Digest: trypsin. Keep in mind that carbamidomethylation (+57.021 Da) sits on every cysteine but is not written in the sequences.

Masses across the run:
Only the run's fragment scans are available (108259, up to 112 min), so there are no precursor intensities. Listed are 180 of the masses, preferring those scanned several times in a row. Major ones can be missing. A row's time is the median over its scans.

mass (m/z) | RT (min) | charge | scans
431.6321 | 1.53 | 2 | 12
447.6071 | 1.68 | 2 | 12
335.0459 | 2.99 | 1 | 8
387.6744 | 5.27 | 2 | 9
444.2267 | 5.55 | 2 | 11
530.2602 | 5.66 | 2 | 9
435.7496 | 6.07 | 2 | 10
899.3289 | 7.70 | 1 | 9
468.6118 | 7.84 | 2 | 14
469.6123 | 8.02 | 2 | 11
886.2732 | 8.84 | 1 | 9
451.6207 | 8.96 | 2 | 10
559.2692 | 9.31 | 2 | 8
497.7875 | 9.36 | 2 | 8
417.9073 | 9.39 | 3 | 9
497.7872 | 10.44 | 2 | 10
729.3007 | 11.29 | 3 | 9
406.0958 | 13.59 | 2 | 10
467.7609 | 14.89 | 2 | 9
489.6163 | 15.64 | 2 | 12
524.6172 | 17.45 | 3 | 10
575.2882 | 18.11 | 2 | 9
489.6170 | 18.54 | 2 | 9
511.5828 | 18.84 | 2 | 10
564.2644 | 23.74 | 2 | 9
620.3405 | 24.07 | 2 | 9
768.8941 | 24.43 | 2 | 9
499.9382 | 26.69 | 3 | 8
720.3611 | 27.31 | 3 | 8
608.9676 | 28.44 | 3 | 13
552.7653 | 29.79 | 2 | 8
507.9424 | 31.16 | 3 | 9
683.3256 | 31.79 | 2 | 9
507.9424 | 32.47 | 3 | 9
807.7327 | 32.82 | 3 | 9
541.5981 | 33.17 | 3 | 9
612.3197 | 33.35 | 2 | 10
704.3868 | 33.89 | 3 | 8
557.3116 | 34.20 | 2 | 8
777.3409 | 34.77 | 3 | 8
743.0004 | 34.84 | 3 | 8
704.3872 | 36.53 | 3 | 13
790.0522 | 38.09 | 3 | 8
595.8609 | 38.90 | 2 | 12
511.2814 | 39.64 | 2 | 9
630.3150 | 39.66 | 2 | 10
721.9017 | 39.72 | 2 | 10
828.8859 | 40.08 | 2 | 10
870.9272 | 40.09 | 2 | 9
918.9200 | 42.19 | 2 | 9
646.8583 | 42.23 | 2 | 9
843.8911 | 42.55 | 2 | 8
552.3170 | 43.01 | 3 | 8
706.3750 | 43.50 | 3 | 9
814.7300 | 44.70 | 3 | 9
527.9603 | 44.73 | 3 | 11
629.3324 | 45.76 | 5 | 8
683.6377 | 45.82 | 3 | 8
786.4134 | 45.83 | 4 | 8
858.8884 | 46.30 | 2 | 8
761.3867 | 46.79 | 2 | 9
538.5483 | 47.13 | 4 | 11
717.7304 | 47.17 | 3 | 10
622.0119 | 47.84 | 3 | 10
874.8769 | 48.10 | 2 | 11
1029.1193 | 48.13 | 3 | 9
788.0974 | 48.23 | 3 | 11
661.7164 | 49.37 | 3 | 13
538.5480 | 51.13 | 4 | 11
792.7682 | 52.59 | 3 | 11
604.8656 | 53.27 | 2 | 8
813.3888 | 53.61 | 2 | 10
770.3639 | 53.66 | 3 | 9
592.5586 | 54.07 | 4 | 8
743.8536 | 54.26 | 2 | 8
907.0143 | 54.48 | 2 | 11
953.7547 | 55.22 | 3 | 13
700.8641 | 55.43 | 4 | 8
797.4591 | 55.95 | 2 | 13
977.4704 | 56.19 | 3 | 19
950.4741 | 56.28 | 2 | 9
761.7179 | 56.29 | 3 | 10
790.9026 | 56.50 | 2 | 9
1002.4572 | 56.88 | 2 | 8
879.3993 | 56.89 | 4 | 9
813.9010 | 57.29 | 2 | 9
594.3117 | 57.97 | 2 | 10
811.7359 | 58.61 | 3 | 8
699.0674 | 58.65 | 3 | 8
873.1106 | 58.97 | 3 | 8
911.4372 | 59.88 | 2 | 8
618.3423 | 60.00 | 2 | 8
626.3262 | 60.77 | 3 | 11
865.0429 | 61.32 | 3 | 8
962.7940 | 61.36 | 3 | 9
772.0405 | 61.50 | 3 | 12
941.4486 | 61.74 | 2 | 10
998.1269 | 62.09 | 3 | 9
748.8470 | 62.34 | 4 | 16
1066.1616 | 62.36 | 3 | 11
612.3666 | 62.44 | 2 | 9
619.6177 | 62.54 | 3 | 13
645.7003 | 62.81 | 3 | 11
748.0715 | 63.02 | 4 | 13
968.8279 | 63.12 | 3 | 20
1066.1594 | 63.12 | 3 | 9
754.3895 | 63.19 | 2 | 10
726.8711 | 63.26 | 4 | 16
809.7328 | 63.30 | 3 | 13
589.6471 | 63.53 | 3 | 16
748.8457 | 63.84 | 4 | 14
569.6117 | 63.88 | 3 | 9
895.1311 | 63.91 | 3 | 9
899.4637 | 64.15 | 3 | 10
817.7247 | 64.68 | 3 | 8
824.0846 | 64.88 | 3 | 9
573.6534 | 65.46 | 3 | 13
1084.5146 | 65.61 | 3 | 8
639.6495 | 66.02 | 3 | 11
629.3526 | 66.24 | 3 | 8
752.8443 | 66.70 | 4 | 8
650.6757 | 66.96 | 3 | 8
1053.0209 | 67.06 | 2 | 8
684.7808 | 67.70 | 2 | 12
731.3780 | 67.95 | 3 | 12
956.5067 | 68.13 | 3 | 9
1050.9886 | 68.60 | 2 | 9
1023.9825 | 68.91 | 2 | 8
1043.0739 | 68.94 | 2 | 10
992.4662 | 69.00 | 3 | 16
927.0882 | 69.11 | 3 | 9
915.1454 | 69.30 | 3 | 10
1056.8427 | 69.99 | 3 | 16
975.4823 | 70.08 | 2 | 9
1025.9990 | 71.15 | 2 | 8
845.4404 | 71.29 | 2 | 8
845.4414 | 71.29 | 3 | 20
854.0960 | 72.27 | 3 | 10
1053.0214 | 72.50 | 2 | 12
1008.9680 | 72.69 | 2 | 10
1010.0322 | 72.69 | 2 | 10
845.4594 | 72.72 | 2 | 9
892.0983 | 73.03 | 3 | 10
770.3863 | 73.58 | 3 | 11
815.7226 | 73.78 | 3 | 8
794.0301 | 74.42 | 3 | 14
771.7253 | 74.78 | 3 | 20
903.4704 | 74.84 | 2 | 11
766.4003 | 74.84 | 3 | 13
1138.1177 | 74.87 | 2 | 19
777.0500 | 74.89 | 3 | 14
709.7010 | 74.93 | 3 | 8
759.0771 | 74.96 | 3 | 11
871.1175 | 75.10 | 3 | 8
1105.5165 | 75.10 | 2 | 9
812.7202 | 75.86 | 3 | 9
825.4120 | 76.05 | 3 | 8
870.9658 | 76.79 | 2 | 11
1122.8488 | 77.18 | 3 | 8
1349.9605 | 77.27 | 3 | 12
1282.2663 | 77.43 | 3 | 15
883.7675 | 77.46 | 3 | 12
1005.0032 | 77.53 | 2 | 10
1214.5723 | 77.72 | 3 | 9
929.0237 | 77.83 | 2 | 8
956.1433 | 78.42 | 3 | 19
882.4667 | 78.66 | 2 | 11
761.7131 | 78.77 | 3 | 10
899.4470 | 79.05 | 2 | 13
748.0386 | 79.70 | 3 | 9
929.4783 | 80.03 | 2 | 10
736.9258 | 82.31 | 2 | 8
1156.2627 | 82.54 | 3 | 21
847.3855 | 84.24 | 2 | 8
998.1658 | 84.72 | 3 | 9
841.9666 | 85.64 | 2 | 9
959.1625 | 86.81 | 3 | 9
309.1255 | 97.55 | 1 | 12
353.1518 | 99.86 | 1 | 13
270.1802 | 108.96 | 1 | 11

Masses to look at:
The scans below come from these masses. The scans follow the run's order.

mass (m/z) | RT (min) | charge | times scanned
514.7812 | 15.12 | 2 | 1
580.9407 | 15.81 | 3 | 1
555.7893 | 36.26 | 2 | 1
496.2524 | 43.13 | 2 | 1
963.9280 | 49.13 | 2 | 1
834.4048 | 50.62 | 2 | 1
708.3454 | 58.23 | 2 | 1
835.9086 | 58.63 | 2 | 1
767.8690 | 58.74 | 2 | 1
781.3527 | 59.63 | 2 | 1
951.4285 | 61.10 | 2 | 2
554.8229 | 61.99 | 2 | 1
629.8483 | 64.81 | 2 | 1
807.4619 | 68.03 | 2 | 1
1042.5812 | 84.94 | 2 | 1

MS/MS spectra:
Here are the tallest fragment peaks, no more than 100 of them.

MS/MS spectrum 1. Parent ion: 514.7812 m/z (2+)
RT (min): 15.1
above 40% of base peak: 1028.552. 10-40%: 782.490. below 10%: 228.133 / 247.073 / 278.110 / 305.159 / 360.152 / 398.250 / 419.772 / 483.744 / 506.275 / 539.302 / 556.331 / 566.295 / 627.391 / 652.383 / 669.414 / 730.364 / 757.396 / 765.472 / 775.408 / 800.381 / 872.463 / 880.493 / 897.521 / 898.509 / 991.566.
What it could be: {"MDLIQRPR": 0.99}
Fragment ions:
556.331 → y4
669.414 → y5
782.490 → y6
897.521 → y7
247.073 → b2
360.152 → b3
757.396 → b6
539.302 → y4-NH3
652.383 → y5-NH3
765.472 → y6-NH3
880.493 → y7-NH3
506.275 → p-NH3++
398.250 → int(IQR)

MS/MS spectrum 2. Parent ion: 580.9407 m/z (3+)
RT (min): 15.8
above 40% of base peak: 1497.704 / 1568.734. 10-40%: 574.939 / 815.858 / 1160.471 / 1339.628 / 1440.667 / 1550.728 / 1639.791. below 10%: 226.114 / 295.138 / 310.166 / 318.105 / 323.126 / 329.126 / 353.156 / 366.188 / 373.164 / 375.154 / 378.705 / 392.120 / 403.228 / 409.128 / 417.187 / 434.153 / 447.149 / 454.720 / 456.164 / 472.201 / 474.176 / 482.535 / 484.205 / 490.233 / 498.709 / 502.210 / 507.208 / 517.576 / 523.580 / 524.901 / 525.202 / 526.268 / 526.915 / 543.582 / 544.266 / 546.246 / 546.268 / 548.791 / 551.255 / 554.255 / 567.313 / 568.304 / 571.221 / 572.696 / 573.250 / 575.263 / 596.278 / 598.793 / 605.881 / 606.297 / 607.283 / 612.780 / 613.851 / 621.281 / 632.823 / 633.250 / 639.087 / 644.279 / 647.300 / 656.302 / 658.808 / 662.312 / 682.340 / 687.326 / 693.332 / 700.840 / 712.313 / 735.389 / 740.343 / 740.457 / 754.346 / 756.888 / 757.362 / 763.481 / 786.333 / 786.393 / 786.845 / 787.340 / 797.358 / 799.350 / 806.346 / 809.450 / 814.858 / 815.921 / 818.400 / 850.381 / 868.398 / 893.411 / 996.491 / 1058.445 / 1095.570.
What it could be: {"TAAGTEDVKADDGSLYK": 0.99}
Fragment ions:
567.313 → y5
682.340 → y6
797.358 → y7
868.398 → y8
996.491 → y9
1095.570 → y10
1339.628 → y12
1440.667 → y13
1497.704 → y14
1568.734 → y15
523.580 → y15+++
1639.791 → y16
850.381 → y8-H2O
490.233 → y9-NH3++
740.343 → y14-H2O++
1550.728 → y15-H2O
226.114 → b3-H2O
574.939 → p-H2O+++
575.263 → p-NH3+++

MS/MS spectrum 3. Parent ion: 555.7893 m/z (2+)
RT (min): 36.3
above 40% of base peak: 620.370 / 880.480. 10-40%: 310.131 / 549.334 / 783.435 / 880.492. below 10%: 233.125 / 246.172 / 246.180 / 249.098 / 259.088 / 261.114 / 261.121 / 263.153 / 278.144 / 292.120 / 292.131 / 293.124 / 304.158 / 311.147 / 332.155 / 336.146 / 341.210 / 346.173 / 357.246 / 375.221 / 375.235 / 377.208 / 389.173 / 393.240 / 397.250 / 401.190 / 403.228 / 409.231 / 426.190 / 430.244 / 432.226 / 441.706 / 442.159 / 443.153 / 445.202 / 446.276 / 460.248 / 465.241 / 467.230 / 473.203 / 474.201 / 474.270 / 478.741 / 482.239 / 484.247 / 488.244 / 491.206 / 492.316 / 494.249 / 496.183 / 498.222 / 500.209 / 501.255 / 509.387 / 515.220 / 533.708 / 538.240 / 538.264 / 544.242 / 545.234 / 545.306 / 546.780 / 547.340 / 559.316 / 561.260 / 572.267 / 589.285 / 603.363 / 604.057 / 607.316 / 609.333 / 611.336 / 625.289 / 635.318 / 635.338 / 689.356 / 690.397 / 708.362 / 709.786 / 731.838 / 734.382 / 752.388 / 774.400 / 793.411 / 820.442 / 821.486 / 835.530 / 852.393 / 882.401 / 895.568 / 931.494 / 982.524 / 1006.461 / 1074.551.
What it could be: {"ETPYAGVFVK": 0.99}
Fragment ions:
246.180 → y2
393.240 → y3
492.316 → y4
549.334 → y5
620.370 → y6
783.435 → y7
880.492 → y8
491.206 → b4
375.235 → y3-H2O
432.226 → y8-NH3++
473.203 → b4-H2O
544.242 → b5-H2O
546.780 → p-H2O++
403.228 → int(GVFV)
488.244 → int(PYAGV)
635.318 → int(PYAGVF)

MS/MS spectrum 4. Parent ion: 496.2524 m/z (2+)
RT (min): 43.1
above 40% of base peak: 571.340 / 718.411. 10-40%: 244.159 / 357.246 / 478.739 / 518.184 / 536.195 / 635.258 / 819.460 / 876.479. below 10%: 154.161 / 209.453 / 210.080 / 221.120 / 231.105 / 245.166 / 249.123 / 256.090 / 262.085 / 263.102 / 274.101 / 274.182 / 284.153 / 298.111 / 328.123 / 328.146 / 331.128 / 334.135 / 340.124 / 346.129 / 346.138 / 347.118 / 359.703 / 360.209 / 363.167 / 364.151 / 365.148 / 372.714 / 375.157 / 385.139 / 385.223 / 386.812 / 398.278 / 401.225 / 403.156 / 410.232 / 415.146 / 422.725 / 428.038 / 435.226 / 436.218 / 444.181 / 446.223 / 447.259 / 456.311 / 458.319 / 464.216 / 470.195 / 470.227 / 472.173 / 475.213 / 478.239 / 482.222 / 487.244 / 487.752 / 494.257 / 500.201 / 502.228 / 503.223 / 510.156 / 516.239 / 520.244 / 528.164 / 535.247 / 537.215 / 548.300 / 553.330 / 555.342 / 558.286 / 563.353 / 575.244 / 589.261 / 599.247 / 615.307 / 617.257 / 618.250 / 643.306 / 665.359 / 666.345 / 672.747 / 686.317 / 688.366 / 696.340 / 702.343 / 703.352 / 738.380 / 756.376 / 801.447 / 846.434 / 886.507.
What it could be: {"DGTFDVLPK": 0.99}
Fragment ions:
244.159 → y2
357.246 → y3
456.311 → y4
571.340 → y5
718.411 → y6
359.703 → y6++
819.460 → y7
410.232 → y7++
876.479 → y8
274.101 → b3
536.195 → b5
635.258 → b6
553.330 → y5-H2O
801.447 → y7-H2O
401.225 → y7-H2O++
256.090 → b3-H2O
403.156 → b4-H2O
518.184 → b5-H2O
617.257 → b6-H2O
487.244 → p-H2O++
487.752 → p-NH3++
249.123 → int(TF)
263.102 → int(FD)

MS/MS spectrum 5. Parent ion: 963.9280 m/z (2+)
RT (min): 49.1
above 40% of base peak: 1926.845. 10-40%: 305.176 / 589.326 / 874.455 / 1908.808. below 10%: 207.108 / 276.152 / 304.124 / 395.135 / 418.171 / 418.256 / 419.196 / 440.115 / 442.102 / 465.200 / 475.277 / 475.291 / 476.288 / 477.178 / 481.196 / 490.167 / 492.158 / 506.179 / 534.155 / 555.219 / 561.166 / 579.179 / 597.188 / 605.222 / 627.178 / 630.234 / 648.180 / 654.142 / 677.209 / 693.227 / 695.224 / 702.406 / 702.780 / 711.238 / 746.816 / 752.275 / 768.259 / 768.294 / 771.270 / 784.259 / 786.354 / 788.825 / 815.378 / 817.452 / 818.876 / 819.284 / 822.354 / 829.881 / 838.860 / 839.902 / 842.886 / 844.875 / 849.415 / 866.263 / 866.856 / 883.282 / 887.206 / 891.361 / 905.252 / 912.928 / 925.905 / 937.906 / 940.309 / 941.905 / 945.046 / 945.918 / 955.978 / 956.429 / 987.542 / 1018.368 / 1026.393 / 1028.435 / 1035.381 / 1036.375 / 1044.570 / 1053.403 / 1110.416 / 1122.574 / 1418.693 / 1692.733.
What it could be: {"SFCDSNGDGIGDLNGITGK": 0.99}
Fragment ions:
475.291 → y5
589.326 → y6
702.406 → y7
817.452 → y8
874.455 → y9
987.542 → y10
1044.570 → y11
1692.733 → y17
395.135 → b3
597.188 → b5
711.238 → b6
768.259 → b7
883.282 → b8
940.309 → b9
1053.403 → b10
1110.416 → b11
492.158 → b4-H2O
579.179 → b5-H2O
693.227 → b6-H2O
866.263 → b8-NH3
1035.381 → b10-H2O
1036.375 → b10-NH3
1926.845 → p

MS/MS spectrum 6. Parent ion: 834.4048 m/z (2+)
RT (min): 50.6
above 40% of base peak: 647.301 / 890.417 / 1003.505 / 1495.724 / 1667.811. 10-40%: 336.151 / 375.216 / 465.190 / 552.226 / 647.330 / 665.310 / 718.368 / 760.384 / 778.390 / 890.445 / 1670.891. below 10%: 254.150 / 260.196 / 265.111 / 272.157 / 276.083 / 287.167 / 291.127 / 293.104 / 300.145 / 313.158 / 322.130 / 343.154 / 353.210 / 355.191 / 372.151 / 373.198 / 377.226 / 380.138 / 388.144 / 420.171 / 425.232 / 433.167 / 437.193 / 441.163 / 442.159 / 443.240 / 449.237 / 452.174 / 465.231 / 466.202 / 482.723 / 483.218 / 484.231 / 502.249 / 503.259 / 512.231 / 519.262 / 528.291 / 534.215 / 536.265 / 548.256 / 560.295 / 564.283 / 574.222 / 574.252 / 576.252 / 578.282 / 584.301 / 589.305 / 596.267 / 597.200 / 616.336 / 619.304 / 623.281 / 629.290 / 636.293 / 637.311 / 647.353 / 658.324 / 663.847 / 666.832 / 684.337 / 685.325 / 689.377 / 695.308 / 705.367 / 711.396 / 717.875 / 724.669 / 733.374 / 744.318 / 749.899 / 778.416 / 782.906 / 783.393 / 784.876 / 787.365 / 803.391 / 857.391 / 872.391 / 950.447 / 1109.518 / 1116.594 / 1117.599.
What it could be: {"TSFESLLGDASNADIK": 0.45, "TAYESLLGDASNADIK": 0.45}
Fragment ions, assuming the first:
260.196 → y2
375.216 → y3
560.295 → y5
647.330 → y6
718.368 → y7
890.417 → y9
1003.505 → y10
502.249 → y10++
1116.594 → y11
666.832 → y13++
336.151 → b3
465.190 → b4
552.226 → b5
665.310 → b6
778.390 → b7
950.447 → b9
872.391 → y9-H2O
437.193 → y9-NH3++
658.324 → y13-NH3++
534.215 → b5-H2O
647.301 → b6-H2O
760.384 → b7-H2O
637.311 → a6
1667.811 → p
388.144 → int(DASN)

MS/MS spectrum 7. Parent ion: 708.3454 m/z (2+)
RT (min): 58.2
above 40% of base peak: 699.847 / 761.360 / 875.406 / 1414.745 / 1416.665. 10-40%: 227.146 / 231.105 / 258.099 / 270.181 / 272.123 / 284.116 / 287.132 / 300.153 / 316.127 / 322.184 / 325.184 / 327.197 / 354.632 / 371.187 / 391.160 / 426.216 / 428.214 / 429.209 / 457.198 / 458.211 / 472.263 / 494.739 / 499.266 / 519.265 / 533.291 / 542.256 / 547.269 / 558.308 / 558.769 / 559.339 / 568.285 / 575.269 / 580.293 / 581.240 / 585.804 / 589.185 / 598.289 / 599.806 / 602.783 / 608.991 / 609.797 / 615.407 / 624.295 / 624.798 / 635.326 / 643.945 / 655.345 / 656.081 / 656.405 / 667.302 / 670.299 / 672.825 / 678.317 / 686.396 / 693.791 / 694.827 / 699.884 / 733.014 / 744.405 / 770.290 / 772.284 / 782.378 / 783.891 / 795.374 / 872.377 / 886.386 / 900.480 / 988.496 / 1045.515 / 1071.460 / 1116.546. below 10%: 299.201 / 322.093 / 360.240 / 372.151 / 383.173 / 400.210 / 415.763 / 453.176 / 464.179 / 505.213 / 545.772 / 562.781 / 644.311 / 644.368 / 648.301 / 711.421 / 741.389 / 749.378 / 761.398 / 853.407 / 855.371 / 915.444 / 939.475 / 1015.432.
What it could be: {"AVEAGINYFEFR": 0.99}
Fragment ions:
322.184 → y2
598.289 → y4
761.360 → y5
875.406 → y6
988.496 → y7
494.739 → y7++
1045.515 → y8
1116.546 → y9
558.769 → y9++
672.825 → y11++
300.153 → b3
371.187 → b4
428.214 → b5
655.345 → b7
580.293 → y4-H2O
429.209 → y6-H2O++
699.847 → p-NH3++

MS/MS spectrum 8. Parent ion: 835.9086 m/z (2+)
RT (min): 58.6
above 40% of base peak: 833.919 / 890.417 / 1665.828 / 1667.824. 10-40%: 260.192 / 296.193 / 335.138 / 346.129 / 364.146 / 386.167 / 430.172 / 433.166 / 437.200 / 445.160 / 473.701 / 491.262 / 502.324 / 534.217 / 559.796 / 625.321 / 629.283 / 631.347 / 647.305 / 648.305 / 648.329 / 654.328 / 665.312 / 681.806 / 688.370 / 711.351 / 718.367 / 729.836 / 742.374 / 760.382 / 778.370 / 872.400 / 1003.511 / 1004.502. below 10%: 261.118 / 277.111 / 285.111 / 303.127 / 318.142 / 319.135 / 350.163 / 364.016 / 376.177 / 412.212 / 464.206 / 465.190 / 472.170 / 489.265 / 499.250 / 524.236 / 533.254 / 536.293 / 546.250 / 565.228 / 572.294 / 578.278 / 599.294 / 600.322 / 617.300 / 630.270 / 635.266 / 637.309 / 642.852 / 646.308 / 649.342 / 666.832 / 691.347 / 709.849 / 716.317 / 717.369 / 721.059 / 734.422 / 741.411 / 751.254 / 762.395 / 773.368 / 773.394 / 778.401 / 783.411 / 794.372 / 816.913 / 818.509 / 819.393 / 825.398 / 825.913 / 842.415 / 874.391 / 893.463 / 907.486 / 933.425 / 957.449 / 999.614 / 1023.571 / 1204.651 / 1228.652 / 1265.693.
What it could be: {"TSFESLLGDASNADIK picked at isotope +3": 0.60, "TAYESLLGDASNADIK picked at isotope +3": 0.25}
Fragment ions, assuming the first:
260.192 → y2
718.367 → y7
890.417 → y9
1003.511 → y10
666.832 → y13++
465.190 → b4
665.312 → b6
778.401 → b7
872.400 → y9-H2O
437.200 → y9-NH3++
318.142 → b3-H2O
534.217 → b5-H2O
647.305 → b6-H2O
760.382 → b7-H2O
825.398 → p-H2O++
825.913 → p-NH3++
364.146 → int(SFE)
648.305 → b6-H2O isotope

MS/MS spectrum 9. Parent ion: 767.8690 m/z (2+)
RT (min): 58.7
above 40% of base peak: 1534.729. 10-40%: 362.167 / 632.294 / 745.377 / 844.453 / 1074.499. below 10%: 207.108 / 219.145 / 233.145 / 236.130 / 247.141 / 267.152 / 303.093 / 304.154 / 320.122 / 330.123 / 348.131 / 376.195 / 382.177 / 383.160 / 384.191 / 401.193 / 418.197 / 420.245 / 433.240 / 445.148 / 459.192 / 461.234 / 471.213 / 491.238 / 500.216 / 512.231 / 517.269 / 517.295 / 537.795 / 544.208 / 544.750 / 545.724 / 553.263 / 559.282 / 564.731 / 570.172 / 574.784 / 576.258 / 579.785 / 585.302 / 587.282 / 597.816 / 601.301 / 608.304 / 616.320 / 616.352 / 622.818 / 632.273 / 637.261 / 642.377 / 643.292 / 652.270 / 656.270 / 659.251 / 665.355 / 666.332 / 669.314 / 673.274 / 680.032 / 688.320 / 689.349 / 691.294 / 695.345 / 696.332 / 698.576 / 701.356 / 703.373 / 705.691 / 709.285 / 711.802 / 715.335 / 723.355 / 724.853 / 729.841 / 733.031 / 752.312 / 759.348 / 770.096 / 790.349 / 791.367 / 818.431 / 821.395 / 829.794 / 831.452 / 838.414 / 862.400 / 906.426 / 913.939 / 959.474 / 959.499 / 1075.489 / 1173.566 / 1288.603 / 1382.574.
What it could be: {"FVDVDDVIDVNER": 0.99}
Fragment ions:
304.154 → y2
418.197 → y3
517.269 → y4
632.294 → y5
745.377 → y6
844.453 → y7
959.474 → y8
1074.499 → y9
1173.566 → y10
587.282 → y10++
1288.603 → y11
247.141 → b2
362.167 → b3
461.234 → b4
576.258 → b5
691.294 → b6
790.349 → b7
673.274 → b6-H2O
219.145 → a2
433.240 → a4
759.348 → p-NH3++
1534.729 → p

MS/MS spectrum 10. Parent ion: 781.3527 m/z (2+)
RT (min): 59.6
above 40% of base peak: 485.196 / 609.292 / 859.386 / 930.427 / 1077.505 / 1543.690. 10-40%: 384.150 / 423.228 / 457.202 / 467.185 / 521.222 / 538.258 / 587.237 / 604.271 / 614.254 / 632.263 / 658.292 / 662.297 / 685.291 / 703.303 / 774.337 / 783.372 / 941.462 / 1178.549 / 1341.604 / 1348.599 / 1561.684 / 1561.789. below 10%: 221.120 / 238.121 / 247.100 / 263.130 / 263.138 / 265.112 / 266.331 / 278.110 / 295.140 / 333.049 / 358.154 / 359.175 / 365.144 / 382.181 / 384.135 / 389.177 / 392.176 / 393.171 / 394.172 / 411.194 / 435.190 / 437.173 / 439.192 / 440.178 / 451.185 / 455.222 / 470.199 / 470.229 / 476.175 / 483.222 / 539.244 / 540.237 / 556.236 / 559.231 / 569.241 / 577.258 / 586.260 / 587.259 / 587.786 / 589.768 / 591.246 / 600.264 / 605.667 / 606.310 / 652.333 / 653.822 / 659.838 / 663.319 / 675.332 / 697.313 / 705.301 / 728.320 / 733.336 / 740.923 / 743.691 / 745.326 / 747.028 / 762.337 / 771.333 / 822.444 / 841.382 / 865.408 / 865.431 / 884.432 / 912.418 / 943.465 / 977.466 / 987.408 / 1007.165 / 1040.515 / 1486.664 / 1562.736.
What it could be: {"GYYTFASYADTFR": 0.99}
Fragment ions:
423.228 → y3
538.258 → y4
609.292 → y5
859.386 → y7
930.427 → y8
1077.505 → y9
539.244 → y9++
1178.549 → y10
589.768 → y10++
1341.604 → y11
384.150 → b3
485.196 → b4
632.263 → b5
703.303 → b6
521.222 → y4-NH3
841.382 → y7-H2O
912.418 → y8-H2O
457.202 → y8-NH3++
662.297 → y11-H2O++
1486.664 → y12-H2O
467.185 → b4-H2O
614.254 → b5-H2O
685.291 → b6-H2O
604.271 → a5
1561.684 → p
393.171 → int(ASYA)
483.222 → int(YTFA)

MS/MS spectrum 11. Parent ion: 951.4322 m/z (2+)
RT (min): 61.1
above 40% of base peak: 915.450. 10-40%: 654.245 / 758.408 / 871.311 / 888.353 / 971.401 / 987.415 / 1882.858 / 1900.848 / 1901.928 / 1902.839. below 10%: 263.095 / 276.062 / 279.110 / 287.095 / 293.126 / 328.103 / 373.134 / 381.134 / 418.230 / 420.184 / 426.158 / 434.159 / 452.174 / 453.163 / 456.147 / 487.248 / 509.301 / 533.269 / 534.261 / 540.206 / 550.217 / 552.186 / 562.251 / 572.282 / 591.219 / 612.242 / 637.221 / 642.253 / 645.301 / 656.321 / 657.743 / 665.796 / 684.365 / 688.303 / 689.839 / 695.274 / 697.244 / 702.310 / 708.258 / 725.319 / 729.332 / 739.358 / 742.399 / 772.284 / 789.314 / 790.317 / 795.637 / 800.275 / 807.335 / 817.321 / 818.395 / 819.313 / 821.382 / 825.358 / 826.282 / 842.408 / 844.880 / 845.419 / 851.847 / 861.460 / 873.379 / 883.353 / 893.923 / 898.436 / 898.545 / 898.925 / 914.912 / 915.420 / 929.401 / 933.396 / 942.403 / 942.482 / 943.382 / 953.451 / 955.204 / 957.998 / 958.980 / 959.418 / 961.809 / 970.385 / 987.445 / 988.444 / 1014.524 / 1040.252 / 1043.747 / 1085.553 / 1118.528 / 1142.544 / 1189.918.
What it could be: {"DFYNGGYAVPGLDDTAAR": 0.99}
Fragment ions:
533.269 → y5
818.395 → y8
915.450 → y9
1014.524 → y10
1085.553 → y11
893.923 → y17++
426.158 → b3
540.206 → b4
654.245 → b6
817.321 → b7
888.353 → b8
987.415 → b9
898.436 → y9-NH3
637.221 → b6-NH3
800.275 → b7-NH3
871.311 → b8-NH3
970.385 → b9-NH3
789.314 → a7
959.418 → a9

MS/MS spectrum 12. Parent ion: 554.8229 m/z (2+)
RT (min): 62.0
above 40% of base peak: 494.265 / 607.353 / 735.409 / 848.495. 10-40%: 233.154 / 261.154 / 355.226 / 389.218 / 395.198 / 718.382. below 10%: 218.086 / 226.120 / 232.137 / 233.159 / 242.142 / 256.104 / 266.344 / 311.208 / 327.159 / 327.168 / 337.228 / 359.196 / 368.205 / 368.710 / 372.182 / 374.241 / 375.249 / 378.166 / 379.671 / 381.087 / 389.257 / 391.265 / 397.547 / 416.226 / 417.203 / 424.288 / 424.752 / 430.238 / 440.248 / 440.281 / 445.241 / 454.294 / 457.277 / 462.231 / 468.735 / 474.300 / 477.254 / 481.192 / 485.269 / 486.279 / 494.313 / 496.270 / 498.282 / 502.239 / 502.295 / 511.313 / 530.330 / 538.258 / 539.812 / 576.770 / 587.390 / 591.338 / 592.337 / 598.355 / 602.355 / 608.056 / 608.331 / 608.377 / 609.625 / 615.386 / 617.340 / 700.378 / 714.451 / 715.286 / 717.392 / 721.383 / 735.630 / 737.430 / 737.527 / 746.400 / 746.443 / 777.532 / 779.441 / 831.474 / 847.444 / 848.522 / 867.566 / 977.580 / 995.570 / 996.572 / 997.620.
What it could be: {"LFLQIVYGR": 0.99}
Fragment ions:
232.137 → y2
395.198 → y3
494.265 → y4
607.353 → y5
735.409 → y6
368.205 → y6++
848.495 → y7
424.752 → y7++
995.570 → y8
498.282 → y8++
261.154 → b2
374.241 → b3
502.295 → b4
615.386 → b5
714.451 → b6
477.254 → y4-NH3
718.382 → y6-NH3
831.474 → y7-NH3
485.269 → b4-NH3
598.355 → b5-NH3
233.159 → a2
474.300 → a4
587.390 → a5
389.218 → int(FLQ)
996.572 → y8 isotope

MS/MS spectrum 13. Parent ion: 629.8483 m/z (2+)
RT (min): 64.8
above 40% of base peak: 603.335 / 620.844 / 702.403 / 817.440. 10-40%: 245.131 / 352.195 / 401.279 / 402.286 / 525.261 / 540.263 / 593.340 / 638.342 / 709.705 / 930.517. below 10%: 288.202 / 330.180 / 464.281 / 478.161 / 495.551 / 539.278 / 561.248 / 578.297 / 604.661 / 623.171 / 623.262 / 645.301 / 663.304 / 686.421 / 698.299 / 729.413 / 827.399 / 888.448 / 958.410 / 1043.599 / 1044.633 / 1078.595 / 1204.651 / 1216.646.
What it could be: {"QSIIDVSDIIR": 0.99}
Fragment ions:
288.202 → y2
401.279 → y3
603.335 → y5
702.403 → y6
817.440 → y7
930.517 → y8
1043.599 → y9
539.278 → b5-H2O
540.263 → b5-NH3
638.342 → b6-H2O
620.844 → p-H2O++

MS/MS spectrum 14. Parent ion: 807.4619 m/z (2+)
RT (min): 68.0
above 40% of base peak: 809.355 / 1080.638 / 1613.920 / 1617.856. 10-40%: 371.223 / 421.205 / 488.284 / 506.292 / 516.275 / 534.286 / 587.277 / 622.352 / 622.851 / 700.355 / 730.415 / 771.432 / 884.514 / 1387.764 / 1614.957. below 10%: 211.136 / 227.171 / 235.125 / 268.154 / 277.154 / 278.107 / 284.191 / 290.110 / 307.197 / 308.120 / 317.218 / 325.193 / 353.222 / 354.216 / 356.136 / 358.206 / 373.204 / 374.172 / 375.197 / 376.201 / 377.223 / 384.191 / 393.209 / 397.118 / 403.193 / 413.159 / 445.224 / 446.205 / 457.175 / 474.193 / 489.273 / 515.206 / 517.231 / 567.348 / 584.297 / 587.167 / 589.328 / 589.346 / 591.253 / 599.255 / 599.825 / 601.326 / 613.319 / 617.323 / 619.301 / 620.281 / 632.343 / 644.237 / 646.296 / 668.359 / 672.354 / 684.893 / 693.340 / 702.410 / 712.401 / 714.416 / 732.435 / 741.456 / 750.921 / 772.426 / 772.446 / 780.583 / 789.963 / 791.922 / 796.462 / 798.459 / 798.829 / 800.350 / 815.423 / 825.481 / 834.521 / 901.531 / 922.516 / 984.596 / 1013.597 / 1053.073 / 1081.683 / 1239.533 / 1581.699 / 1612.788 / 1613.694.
What it could be: {"LIGSYPVIGIRPTID": 0.99}
Fragment ions:
445.224 → y4
601.326 → y5
714.416 → y6
771.432 → y7
884.514 → y8
1080.638 → y10
622.352 → y11++
1387.764 → y13
750.921 → y14++
227.171 → b2
284.191 → b3
371.223 → b4
534.286 → b5
730.415 → b7
1013.597 → b10
584.297 → y5-NH3
377.223 → y7-H2O++
353.222 → b4-H2O
516.275 → b5-H2O
613.319 → b6-H2O
712.401 → b7-H2O
825.481 → b8-H2O
732.435 → b14-NH3++
506.292 → a5
702.410 → a7
798.459 → p-H2O++
1613.920 → p
290.110 → int(GSY-H2O)
308.120 → int(GSY)
421.205 → int(IGSY)
622.851 → y11++ isotope

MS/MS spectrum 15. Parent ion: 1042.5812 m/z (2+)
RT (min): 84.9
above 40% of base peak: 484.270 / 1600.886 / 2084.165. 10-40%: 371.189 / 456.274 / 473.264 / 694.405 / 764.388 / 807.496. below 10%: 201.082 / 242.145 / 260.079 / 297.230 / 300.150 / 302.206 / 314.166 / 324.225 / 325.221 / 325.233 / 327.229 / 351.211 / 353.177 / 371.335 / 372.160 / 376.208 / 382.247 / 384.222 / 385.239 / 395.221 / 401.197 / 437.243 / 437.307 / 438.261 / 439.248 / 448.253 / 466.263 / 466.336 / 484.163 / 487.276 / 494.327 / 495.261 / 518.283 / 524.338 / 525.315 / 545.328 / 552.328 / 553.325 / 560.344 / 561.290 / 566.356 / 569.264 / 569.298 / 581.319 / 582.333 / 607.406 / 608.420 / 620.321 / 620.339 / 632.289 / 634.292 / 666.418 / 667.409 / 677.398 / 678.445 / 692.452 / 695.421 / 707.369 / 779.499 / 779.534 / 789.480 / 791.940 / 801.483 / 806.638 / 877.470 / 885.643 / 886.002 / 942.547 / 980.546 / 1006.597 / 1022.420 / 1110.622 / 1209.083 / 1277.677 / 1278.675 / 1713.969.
What it could be: {"EALGLPLLPTTTIGSFPQTK": 0.99}
Fragment ions:
473.264 → y4
620.339 → y5
707.369 → y6
764.388 → y7
877.470 → y8
1277.677 → y12
1600.886 → y15
1713.969 → y16
886.002 → y17++
942.547 → y18++
201.082 → b2
314.166 → b3
371.189 → b4
484.270 → b5
581.319 → b6
694.405 → b7
807.496 → b8
791.940 → y15-H2O++
353.177 → b4-H2O
466.263 → b5-H2O
789.480 → b8-H2O
666.418 → a7
779.499 → a8
324.225 → int(LPL)
437.307 → int(LPLL)
1278.675 → y12 isotope

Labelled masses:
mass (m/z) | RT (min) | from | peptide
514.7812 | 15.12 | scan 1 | MDLIQRPR
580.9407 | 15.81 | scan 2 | TAAGTEDVKADDGSLYK
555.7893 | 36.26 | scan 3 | ETPYAGVFVK
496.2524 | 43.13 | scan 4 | DGTFDVLPK
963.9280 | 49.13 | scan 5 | SFCDSNGDGIGDLNGITGK
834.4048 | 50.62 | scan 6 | TSFESLLGDASNADIK (only a guess)
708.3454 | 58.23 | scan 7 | AVEAGINYFEFR
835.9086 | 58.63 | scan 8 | TSFESLLGDASNADIK picked at isotope +3 (uncertain)
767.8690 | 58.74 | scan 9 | FVDVDDVIDVNER
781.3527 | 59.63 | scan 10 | GYYTFASYADTFR
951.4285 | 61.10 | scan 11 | DFYNGGYAVPGLDDTAAR
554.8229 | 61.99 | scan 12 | LFLQIVYGR
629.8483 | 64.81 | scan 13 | QSIIDVSDIIR
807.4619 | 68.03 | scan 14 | LIGSYPVIGIRPTID
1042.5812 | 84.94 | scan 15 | EALGLPLLPTTTIGSFPQTK